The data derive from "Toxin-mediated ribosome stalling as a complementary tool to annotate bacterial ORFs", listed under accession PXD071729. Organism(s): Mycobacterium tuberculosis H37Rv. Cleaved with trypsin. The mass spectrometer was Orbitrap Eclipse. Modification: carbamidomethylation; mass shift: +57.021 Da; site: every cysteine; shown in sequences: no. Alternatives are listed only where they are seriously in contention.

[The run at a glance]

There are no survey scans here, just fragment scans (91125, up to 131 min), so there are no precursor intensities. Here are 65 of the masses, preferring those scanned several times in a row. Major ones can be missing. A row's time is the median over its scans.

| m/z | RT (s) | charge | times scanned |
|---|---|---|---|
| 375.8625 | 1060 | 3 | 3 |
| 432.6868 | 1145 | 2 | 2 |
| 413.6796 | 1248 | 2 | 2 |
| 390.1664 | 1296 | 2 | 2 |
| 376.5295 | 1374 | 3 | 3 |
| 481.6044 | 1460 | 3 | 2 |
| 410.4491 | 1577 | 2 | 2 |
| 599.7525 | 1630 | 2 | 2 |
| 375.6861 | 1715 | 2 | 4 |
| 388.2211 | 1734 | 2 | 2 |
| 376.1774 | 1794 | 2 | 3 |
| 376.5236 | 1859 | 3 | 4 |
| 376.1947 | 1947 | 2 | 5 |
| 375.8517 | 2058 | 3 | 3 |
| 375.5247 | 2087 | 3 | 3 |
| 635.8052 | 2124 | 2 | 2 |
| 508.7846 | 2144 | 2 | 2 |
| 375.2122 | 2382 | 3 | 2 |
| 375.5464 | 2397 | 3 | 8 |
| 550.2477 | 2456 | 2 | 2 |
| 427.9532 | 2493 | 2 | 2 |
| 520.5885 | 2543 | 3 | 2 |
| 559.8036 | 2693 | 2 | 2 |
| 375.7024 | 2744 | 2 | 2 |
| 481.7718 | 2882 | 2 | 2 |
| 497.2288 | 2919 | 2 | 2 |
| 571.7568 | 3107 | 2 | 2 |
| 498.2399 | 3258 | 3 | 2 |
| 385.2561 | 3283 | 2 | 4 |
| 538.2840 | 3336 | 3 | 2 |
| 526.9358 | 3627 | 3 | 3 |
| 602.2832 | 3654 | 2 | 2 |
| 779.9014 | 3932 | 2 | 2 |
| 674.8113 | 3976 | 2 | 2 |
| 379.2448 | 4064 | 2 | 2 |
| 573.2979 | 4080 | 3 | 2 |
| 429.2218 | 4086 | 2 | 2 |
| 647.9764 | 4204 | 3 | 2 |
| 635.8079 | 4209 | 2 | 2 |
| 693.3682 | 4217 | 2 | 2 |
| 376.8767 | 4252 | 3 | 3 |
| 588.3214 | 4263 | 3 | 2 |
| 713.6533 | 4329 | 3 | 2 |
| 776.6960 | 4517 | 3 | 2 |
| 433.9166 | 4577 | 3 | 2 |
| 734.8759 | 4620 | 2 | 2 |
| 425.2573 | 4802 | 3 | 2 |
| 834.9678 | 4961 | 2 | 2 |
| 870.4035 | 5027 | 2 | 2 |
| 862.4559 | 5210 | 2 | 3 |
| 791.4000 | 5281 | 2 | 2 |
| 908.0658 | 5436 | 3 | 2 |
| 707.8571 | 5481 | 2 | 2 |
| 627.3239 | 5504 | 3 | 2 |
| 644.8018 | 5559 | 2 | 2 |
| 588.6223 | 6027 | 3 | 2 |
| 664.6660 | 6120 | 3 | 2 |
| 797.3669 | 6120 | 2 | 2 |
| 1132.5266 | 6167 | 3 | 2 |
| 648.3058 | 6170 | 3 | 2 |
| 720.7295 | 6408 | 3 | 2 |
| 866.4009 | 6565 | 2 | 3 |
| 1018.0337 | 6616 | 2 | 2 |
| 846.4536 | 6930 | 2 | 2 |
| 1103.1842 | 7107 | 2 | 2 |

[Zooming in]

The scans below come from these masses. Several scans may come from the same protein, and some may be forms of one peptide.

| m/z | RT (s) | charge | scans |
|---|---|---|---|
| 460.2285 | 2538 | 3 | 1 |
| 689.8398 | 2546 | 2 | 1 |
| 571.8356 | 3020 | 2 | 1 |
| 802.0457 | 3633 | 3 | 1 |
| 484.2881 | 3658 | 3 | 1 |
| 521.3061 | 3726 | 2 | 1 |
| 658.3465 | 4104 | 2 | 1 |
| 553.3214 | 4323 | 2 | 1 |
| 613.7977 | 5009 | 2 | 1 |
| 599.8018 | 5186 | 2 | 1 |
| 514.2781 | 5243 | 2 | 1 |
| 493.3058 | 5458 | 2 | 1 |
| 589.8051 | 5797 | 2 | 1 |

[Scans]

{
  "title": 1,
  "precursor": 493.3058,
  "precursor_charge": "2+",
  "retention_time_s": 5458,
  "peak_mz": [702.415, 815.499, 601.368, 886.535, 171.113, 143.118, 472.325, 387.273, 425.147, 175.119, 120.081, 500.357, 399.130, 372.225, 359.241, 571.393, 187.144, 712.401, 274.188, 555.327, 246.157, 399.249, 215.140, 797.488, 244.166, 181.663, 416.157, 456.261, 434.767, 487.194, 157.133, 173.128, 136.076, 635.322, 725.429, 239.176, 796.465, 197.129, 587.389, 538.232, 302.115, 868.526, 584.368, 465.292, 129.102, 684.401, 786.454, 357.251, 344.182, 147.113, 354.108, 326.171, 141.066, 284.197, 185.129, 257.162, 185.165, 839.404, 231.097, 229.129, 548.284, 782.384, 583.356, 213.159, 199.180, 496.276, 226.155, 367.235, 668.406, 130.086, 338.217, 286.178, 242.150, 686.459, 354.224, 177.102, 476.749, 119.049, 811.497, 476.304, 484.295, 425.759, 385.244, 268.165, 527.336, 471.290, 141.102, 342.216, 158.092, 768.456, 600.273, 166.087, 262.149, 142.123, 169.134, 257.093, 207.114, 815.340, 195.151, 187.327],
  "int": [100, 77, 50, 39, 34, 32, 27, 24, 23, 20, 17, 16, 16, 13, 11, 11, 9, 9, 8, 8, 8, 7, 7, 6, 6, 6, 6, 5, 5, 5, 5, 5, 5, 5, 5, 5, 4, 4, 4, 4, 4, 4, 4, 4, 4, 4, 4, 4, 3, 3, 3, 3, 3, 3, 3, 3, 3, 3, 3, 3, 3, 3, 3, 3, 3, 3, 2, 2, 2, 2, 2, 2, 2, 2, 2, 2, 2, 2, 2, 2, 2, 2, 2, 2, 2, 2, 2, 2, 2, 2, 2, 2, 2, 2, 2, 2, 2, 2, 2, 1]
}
Shortlist:
#1 VALTELLAR	firm
From: Cytochrome P450 130 (cyp130, P9WPN5)
Peak annotations: y6+ (702.42); y7+ (815.50); y5+ (601.37); y8+ (886.54); b2+ (171.11); a2+ (143.12); y4+ (472.33); y1+ (175.12); y3+ (359.24); int(LT-CO) (187.14); y2+ (246.16); y7-H2O++ (399.25); int(LT) (215.14); y7-H2O+ (797.49); y8-H2O++ (434.77); int(AL-CO) (157.13); int(LT-H2O) (197.13); y8-H2O+ (868.53); y6-H2O+ (684.40); a4+ (357.25); int(LTE) (344.18); int(LTE-H2O) (326.17); b3+ (284.20); int(AL) (185.13); int(TE) (231.10); y2-NH3+ (229.13); y5-H2O+ (583.36); b5-H2O+ (496.28); b4-H2O+ (367.24); int(ALT) (286.18); b8+ (811.50); b4+ (385.24); int(ALT-H2O) (268.17); y3-NH3+ (342.22); y1-NH3+ (158.09)
Probably co-isolated: RADLVIGAVLVPGAK, charge 3, m/z 493.64; its peaks: y1+ (147.11); y4+ (372.23); b4+ (456.26); y5+ (471.29); b5+ (555.33); b6+ (668.41); b7+ (725.43); b8+ (796.47)

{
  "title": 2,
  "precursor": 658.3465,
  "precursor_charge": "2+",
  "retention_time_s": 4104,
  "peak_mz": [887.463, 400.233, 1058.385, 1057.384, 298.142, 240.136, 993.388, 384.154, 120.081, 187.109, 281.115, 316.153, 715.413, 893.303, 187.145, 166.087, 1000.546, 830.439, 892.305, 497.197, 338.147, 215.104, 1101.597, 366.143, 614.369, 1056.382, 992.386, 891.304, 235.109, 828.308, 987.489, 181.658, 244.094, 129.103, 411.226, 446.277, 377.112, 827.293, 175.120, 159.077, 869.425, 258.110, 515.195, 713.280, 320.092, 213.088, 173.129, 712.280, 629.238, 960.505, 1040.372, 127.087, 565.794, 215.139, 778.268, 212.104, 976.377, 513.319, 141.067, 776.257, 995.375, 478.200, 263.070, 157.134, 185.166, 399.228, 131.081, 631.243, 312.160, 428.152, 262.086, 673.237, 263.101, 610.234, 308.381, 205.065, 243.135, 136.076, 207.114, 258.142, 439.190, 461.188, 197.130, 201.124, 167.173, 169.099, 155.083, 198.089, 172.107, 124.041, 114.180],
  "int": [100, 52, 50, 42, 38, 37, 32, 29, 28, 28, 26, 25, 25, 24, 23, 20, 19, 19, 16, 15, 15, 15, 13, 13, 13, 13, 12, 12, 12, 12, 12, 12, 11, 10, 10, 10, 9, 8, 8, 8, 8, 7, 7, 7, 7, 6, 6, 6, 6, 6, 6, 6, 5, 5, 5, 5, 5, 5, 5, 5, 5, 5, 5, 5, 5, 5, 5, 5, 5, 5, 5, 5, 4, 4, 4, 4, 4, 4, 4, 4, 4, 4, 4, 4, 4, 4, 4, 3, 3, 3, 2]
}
Shortlist:
#1 DVTIGDTTIPAGR	firm
From: Cytochrome P450 130 (cyp130, P9WPN5)
Peak annotations: y9+ (887.46); y4+ (400.23); b3-H2O+ (298.14); a2+ (187.11); b3+ (316.15); y7+ (715.41); y10+ (1000.55); y8+ (830.44); b2+ (215.10); y11+ (1101.60); y6+ (614.37); b4-H2O+ (411.23); y1+ (175.12); y5+ (513.32)

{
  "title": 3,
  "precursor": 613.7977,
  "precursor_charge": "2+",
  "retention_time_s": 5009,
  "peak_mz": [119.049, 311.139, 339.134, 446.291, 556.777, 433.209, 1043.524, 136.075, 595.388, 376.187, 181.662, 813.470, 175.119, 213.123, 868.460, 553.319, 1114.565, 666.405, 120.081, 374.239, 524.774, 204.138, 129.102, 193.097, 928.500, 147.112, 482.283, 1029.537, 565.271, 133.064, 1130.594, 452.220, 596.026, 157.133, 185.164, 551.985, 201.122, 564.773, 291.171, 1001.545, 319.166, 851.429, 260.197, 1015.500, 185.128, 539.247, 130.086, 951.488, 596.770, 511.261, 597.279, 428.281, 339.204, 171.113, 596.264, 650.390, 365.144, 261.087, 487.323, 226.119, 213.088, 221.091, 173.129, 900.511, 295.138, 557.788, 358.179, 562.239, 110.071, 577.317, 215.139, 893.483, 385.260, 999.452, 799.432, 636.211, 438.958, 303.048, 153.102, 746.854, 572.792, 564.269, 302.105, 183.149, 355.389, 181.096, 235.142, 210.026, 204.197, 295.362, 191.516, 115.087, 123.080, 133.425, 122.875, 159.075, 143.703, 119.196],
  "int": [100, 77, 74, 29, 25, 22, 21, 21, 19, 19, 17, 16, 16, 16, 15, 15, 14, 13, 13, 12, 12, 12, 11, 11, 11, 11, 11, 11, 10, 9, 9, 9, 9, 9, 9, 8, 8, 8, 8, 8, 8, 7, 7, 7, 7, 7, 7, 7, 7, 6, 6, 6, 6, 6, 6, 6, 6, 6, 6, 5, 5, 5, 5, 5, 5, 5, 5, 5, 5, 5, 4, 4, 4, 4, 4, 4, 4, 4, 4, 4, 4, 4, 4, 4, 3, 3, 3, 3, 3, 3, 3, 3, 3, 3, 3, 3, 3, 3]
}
Shortlist:
#1 NPM[+15.9949]W[+31.9898]YLNLK	tentative
From: Deazaflavin-dependent nitroreductase (ddn, P9WP15), if the peptide is right
Peak annotations: y8++ (556.78); Y immonium (136.08); y6+ (868.46); y3+ (374.24); y8-CH4SO++ (524.77); y1-H2O+ (129.10); y1+ (147.11); y6-NH3+ (851.43); y2+ (260.20); y7+ (1015.50); y1-NH3+ (130.09); y7-CH4SO+ (951.49); y5+ (650.39); y4+ (487.32); b3-CH4SO+ (295.14)

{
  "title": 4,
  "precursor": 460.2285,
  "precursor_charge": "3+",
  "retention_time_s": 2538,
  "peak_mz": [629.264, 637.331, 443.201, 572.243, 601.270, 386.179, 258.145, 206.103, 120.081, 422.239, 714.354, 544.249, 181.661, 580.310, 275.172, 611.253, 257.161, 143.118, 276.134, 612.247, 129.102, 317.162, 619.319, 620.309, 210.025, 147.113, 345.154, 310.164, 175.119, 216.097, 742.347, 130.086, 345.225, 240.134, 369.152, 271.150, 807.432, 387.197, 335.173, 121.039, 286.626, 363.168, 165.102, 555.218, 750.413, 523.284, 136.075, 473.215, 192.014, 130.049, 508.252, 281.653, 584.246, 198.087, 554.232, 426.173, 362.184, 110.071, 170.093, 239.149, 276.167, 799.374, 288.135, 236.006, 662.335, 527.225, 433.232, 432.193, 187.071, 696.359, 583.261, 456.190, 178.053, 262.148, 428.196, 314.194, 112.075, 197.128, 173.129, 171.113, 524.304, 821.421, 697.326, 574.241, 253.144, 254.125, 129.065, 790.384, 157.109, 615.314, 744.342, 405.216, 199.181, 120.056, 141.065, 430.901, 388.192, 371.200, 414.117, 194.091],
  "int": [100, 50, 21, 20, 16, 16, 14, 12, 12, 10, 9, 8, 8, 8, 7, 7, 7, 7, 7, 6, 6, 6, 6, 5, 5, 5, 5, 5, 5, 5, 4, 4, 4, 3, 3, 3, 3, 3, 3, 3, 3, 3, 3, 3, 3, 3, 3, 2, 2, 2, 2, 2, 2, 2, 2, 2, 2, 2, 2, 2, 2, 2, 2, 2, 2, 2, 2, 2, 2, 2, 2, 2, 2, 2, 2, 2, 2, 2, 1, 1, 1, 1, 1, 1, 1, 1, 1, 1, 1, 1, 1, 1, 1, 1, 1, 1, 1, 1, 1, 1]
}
Shortlist:
#1 RNDGEGLGGTFQK	firm
From: Deazaflavin-dependent nitroreductase (ddn, P9WP15)
Peak annotations: b6+ (629.26); y6+ (637.33); b4+ (443.20); b5+ (572.24); a6+ (601.27); b3+ (386.18); y2-NH3+ (258.15); F immonium (120.08); y3+ (422.24); a7+ (714.35); b11-NH3++ (544.25); y5+ (580.31); y2+ (275.17); b6-H2O+ (611.25); y2-H2O+ (257.16); int(GL-CO) (143.12); int(FQ) (276.13); y1-H2O+ (129.10); y6-H2O+ (619.32); y6-NH3+ (620.31); y1+ (147.11); y6-H2O++ (310.16); int(GGT) (216.10); b7+ (742.35); y1-NH3+ (130.09); b3-NH3+ (369.15); b2+ (271.15); y8+ (807.43); b5++ (286.63); b7-NH3++ (363.17); b5-NH3+ (555.22); y7+ (750.41); y4+ (523.28); y5-H2O++ (281.65); int(GGT-H2O) (198.09); b5-H2O+ (554.23); b4-NH3+ (426.17); b8+ (799.37); int(GE) (187.07); y4++ (262.15); int(GL) (171.11); b2-H2O+ (253.14); b2-NH3+ (254.13); y3-NH3+ (405.22)

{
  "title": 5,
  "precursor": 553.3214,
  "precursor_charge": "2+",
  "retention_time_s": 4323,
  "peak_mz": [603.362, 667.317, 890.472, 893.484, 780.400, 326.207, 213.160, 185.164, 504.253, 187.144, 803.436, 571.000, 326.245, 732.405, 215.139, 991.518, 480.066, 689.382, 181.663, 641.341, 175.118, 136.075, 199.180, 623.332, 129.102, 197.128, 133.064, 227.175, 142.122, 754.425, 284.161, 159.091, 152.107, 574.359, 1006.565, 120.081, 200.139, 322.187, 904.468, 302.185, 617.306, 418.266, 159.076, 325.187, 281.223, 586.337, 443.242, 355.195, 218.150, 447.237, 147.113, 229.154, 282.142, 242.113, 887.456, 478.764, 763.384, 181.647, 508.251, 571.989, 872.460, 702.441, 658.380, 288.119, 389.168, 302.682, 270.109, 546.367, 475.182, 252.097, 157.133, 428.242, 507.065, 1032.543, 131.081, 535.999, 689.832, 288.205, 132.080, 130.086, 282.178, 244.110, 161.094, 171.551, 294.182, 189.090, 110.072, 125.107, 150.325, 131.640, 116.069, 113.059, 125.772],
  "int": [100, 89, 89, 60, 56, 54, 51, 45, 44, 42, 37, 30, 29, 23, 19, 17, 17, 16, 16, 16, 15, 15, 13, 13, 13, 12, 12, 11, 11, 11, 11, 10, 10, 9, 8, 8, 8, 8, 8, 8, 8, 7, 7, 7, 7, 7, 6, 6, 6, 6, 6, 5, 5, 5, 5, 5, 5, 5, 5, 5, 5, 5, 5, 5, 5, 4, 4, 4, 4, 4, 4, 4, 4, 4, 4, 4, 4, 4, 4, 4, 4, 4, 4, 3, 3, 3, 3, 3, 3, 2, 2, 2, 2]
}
Shortlist:
#1 VLLLYGSANR	firm
From: Cytochrome P450 130 (cyp130, P9WPN5)
Peak annotations: y6+ (667.32); y8+ (893.48); y7+ (780.40); b2+ (213.16); a2+ (185.16); y5+ (504.25); b3+ (326.25); y1+ (175.12); Y immonium (136.08); y9+ (1006.57)
Probably co-isolated: LTSAEPALFR, charge 2, m/z 552.81; its peaks: b2+ (215.14); y2+ (322.19); y5+ (603.36); y6+ (732.41); y7+ (803.44); y8+ (890.47); y9+ (991.52)

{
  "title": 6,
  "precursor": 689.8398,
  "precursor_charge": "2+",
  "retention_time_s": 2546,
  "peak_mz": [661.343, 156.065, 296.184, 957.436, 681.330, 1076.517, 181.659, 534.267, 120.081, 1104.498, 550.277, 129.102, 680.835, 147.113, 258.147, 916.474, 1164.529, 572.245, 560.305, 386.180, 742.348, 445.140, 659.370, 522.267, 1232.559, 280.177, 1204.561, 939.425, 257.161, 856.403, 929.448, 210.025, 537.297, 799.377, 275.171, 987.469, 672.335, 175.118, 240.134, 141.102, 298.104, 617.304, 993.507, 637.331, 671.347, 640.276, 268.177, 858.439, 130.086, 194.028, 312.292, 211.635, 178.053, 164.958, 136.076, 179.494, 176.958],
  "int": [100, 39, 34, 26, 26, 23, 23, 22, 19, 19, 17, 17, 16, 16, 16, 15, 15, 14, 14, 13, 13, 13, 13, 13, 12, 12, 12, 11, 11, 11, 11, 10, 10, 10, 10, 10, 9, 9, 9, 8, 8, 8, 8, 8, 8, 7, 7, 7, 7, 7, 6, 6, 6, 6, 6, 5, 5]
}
The same neutral mass as scan 4, in a different charge state and at about the same time. Recurring here: that scan's b3+, b5+, b7+, b8+, y1+, y2+ and y6+.
Shortlist:
#1 RNDGEGLGGTFQK	firm
From: Deazaflavin-dependent nitroreductase (ddn, P9WP15)
Peak annotations: b10+ (957.44); parent-NH3++ (681.33); a11+ (1076.52); F immonium (120.08); b11+ (1104.50); y1-H2O+ (129.10); parent-H2O++ (680.84); y1+ (147.11); y2-NH3+ (258.15); b5+ (572.25); b3+ (386.18); b7+ (742.35); b12+ (1232.56); y12-H2O+ (1204.56); b10-H2O+ (939.43); y2-H2O+ (257.16); b9+ (856.40); a10+ (929.45); b8+ (799.38); y2+ (275.17); y10+ (993.51); y6+ (637.33); y1-NH3+ (130.09)

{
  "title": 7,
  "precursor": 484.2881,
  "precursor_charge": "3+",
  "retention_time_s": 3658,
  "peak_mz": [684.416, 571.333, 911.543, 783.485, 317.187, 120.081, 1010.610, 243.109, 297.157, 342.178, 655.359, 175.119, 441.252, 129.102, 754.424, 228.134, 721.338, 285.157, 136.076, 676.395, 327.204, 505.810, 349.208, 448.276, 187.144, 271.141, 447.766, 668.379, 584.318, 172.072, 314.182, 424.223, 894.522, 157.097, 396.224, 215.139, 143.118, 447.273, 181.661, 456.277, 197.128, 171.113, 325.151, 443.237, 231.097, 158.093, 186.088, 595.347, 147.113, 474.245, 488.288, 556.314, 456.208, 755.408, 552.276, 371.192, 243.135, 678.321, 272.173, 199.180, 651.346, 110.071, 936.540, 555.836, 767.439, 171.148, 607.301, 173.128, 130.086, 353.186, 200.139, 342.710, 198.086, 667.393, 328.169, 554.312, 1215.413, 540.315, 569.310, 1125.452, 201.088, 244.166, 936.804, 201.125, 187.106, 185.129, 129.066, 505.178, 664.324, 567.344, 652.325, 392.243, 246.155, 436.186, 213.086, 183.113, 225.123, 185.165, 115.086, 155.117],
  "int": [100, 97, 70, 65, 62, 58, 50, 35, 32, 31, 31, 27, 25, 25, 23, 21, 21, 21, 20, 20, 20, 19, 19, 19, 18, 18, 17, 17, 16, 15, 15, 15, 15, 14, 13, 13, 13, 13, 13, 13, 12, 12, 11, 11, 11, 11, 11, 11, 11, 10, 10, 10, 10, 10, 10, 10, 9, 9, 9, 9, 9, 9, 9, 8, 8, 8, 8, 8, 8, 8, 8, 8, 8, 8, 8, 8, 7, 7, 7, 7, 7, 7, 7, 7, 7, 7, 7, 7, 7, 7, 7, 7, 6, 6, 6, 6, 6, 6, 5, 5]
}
Shortlist:
#1 VGNAVVQVIGNRPK	firm
From: 2-C-methyl-D-erythritol 2,4-cyclodiphosphate synthase (ispF, P9WKG5)
Peak annotations: y6+ (684.42); y5+ (571.33); y8+ (911.54); y7+ (783.49); y9+ (1010.61); int(GNA) (243.11); b4+ (342.18); a2+ (129.10); int(VQ) (228.13); int(NAV) (285.16); y13++ (676.40); int(VVQ) (327.20); y9++ (505.81); b3+ (271.14); y8-NH3++ (447.77); b7+ (668.38); int(GN) (172.07); a4+ (314.18); b5-NH3+ (424.22); y8-NH3+ (894.52); b2+ (157.10); int(AV-CO) (143.12); y8++ (456.28); int(AV) (171.11); b4-NH3+ (325.15); int(NA-CO) (158.09); int(NA) (186.09); b12-H2O++ (595.35); y1+ (147.11); b7-NH3+ (651.35); b8+ (767.44); y1-NH3+ (130.09); int(VQ-CO) (200.14); y6++ (342.71); y6-NH3+ (667.39); b6+ (540.32); y2+ (244.17); y7++ (392.24)

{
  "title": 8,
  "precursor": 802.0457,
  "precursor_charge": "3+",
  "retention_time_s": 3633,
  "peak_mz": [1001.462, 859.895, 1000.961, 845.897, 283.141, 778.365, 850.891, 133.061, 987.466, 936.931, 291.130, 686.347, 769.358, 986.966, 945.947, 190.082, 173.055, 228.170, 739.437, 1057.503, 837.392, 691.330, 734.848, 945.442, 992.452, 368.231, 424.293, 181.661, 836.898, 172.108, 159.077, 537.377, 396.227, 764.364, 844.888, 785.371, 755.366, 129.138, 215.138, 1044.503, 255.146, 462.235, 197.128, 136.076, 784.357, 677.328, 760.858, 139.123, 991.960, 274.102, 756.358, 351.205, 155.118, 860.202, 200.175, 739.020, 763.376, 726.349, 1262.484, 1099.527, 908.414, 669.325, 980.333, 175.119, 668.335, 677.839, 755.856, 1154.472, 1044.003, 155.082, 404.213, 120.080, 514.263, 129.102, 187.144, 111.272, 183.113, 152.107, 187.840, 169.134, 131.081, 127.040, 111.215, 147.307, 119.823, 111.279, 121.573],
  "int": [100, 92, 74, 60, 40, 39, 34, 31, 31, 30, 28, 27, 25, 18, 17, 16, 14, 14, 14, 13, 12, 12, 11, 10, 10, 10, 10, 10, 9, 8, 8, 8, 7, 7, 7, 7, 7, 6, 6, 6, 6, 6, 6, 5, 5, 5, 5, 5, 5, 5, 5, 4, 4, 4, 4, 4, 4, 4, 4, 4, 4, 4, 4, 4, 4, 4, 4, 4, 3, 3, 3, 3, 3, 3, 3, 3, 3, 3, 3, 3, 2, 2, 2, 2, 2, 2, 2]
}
Shortlist: no confident match

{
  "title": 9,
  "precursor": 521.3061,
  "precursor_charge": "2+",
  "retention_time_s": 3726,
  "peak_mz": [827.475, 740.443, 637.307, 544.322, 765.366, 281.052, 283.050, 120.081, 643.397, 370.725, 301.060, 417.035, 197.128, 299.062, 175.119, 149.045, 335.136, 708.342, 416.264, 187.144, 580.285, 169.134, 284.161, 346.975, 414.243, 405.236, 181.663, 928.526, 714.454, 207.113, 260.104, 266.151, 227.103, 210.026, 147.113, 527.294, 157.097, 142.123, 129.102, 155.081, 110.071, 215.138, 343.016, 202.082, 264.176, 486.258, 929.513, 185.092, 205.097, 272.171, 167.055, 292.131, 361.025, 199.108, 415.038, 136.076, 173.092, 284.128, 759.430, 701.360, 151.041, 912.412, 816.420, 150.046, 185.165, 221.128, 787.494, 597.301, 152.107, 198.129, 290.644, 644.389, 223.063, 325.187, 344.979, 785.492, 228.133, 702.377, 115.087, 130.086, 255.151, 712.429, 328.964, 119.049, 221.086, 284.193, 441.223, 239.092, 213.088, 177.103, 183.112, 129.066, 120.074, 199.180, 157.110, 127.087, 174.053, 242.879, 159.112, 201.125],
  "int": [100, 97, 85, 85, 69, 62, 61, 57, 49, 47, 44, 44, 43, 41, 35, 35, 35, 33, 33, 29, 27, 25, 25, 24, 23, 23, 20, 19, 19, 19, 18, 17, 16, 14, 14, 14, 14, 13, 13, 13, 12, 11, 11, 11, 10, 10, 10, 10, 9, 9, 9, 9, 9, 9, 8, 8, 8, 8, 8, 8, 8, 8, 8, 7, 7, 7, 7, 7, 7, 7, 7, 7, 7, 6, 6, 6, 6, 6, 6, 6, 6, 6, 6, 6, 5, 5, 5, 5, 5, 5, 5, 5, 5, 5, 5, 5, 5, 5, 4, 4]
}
Shortlist:
#1 LTSPVQGLAR	firm
From: Cytochrome P450 130 (cyp130, P9WPN5)
Peak annotations: y8+ (827.48); y7+ (740.44); y5+ (544.32); y6+ (643.40); y7++ (370.73); b2-H2O+ (197.13); y1+ (175.12); y4+ (416.26); a2+ (187.14); b3-H2O+ (284.16); y8++ (414.24); y8-H2O++ (405.24); y9+ (928.53); y5-NH3+ (527.29); b2+ (215.14); int(PVQ) (325.19); y1-H2O+ (157.11)
Probably co-isolated: SNIGHAQAAAGGLGLVK, charge 3, m/z 521.96; its peaks: y1+ (147.11); b2+ (202.08); b6+ (580.29); b7+ (708.34); y8+ (714.45); y9+ (785.49)

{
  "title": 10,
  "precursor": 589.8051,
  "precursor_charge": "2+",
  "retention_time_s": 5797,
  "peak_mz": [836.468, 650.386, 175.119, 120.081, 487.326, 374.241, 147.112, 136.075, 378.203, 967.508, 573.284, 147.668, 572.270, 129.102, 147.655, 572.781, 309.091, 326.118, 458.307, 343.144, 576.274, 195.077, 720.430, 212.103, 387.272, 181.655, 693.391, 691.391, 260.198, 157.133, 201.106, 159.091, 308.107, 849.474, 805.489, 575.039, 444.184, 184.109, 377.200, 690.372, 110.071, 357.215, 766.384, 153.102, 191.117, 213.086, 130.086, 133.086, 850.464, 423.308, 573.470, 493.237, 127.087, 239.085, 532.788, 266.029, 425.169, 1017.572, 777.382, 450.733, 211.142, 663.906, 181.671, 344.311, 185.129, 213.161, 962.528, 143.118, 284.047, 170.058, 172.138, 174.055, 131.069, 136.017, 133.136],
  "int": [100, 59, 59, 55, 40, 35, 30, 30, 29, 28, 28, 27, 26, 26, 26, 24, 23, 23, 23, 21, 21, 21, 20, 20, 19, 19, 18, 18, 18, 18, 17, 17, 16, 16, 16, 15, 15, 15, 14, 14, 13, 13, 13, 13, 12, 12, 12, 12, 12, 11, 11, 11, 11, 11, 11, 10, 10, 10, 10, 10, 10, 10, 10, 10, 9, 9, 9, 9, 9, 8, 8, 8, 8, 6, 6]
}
Shortlist:
#1 NPMWYLNLK	firm
From: Deazaflavin-dependent nitroreductase (ddn, P9WP15)
Peak annotations: y6+ (836.47); y5+ (650.39); y4+ (487.33); y3+ (374.24); y1+ (147.11); Y immonium (136.08); y7+ (967.51); y1-H2O+ (129.10); b3-NH3+ (326.12); b3+ (343.14); b2-NH3+ (195.08); b2+ (212.10); y2+ (260.20); W immonium (159.09); a2+ (184.11); y3-NH3+ (357.22); y1-NH3+ (130.09); y8++ (532.79)

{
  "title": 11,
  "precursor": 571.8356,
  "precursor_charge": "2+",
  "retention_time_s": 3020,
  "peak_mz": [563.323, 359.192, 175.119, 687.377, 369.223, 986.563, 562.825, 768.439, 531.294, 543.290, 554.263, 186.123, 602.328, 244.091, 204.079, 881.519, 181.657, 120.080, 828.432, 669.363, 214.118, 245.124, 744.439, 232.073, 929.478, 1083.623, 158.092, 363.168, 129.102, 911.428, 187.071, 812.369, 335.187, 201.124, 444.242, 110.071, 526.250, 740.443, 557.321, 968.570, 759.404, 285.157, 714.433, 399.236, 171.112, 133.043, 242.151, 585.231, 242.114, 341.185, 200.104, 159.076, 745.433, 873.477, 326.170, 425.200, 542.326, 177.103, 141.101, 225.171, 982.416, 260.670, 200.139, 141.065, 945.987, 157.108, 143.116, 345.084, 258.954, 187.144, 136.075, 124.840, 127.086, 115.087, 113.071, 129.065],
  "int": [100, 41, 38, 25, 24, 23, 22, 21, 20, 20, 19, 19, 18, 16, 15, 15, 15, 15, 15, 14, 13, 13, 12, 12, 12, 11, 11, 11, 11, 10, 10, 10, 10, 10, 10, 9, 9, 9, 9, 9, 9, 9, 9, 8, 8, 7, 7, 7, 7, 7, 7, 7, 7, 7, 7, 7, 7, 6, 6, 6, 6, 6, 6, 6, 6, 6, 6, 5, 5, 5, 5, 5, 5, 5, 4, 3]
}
Shortlist:
#1 RLEAQAVLSR	firm
From: 2-C-methyl-D-erythritol 2,4-cyclodiphosphate synthase (ispF, P9WKG5)
Peak annotations: parent-NH3++ (563.32); y1+ (175.12); y9+ (986.56); parent-H2O++ (562.83); b7+ (768.44); b8+ (881.52); b6+ (669.36); y2-NH3+ (245.12); y7+ (744.44); y1-NH3+ (158.09); b6++ (335.19); a7+ (740.44); b3+ (399.24); y8+ (873.48); y1-H2O+ (157.11)

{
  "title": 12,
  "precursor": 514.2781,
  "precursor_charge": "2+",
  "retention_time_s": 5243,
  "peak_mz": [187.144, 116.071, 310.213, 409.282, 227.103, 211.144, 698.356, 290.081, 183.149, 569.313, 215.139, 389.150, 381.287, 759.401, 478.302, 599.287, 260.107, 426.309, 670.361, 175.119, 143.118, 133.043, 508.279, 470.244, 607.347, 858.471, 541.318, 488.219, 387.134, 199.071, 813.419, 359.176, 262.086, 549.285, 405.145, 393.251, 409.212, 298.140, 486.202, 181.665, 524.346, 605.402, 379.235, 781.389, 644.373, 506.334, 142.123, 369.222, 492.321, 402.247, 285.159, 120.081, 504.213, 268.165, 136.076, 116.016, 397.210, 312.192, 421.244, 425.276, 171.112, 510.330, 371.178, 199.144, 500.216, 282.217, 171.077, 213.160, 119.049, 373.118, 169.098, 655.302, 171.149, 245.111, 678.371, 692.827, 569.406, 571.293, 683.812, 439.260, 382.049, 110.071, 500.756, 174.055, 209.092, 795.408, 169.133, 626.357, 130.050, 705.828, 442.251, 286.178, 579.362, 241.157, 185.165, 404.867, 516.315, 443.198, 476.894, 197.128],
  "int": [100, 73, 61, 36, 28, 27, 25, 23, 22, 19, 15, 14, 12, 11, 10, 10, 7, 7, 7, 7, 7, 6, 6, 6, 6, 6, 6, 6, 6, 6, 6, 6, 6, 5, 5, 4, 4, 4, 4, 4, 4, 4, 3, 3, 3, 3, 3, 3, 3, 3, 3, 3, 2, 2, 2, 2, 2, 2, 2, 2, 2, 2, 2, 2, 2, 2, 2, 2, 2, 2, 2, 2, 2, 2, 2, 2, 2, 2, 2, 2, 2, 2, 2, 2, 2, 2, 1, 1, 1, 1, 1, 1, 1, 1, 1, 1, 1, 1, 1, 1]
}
Shortlist:
#1 TIPIVVCEP	firm
From: Deazaflavin-dependent nitroreductase (ddn, P9WP15)
Peak annotations: a2+ (187.14); y1+ (116.07); int(PIV) (310.21); int(PIVV) (409.28); y2-H2O+ (227.10); y6-H2O+ (698.36); int(PIVVC) (569.31); b2+ (215.14); int(VCE) (389.15); C(cam) immonium (133.04); int(VVCE) (488.22); y3-H2O+ (387.13); y7+ (813.42); int(VVC) (359.18); y3+ (405.15); y4-H2O+ (486.20); b5+ (524.35); b6-H2O+ (605.40); b5-H2O+ (506.33); y4+ (504.21); b3+ (312.19); b4+ (425.28); y2+ (245.11); y7-H2O+ (795.41); b2-H2O+ (197.13)

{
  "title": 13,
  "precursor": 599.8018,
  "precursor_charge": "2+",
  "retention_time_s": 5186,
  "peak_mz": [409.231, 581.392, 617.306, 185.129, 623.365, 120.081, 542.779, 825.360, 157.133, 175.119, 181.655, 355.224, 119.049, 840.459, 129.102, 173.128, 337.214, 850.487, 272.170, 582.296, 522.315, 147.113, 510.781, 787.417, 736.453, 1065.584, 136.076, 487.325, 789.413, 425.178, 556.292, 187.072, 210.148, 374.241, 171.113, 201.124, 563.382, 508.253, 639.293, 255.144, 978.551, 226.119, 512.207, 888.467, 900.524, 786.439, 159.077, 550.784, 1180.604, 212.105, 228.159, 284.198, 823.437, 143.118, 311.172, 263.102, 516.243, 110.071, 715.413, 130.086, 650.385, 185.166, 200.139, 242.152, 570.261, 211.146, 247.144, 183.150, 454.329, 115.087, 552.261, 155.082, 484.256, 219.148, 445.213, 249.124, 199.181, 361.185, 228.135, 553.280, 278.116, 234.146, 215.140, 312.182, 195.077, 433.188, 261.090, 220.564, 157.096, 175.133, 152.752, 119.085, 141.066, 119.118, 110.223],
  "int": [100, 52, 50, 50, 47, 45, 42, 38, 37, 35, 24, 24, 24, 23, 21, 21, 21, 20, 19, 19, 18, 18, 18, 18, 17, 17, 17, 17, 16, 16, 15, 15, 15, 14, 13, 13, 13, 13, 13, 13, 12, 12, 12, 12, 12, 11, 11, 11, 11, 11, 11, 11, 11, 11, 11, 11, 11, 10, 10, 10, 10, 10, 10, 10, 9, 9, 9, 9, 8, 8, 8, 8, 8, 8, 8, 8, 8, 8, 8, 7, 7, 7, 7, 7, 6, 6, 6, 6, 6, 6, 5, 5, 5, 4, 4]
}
Shortlist:
#1 NPM[+15.9949]W[+3.9949]YLNLK	tentative
From: Deazaflavin-dependent nitroreductase (ddn, P9WP15), if the peptide is right
Peak annotations: y8++ (542.78); b6+ (825.36); y6+ (840.46); y1-H2O+ (129.10); y1+ (147.11); y8-CH4SO++ (510.78); Y immonium (136.08); y4+ (487.33); y3+ (374.24); b2+ (212.11); y6-NH3+ (823.44); y1-NH3+ (130.09); y5+ (650.39); b2-NH3+ (195.08)

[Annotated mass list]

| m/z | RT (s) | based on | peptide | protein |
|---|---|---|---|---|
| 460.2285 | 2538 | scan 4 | RNDGEGLGGTFQK | ddn |
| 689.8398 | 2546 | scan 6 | RNDGEGLGGTFQK | ddn |
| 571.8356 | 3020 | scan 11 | RLEAQAVLSR | ispF |
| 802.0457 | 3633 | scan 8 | unknown | - |
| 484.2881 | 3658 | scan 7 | VGNAVVQVIGNRPK | ispF |
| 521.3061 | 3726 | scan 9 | LTSPVQGLAR | cyp130 |
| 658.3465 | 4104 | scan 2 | DVTIGDTTIPAGR | cyp130 |
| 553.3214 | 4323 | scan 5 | VLLLYGSANR | cyp130 |
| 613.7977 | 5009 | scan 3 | NPM[+15.9949]W[+31.9898]YLNLK (only a guess) | ddn, if the peptide is right |
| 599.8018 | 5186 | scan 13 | NPM[+15.9949]W[+3.9949]YLNLK (only a guess) | ddn, if the peptide is right |
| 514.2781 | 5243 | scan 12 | TIPIVVCEP | ddn |
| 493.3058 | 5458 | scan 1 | VALTELLAR | cyp130 |
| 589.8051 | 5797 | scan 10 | NPMWYLNLK | ddn |

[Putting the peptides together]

- Scans 1, 2, 5 and 9: 4 peptides of Cytochrome P450 130 (cyp130, P9WPN5). These scans cover residues 286-295, 300-312, 314-323 and 366-374 of its 405 residues.
- Scans 4, 6, 10 and 12: 3 peptides of Deazaflavin-dependent nitroreductase (ddn, P9WP15). These scans cover residues 31-43, 85-93 and 143-151 of its 151 residues. Scans 3 and 13 may belong here too.
- Scans 7 and 11: 2 peptides of 2-C-methyl-D-erythritol 2,4-cyclodiphosphate synthase (ispF, P9WKG5). These scans cover residues 95-108 and 113-122 of its 159 residues.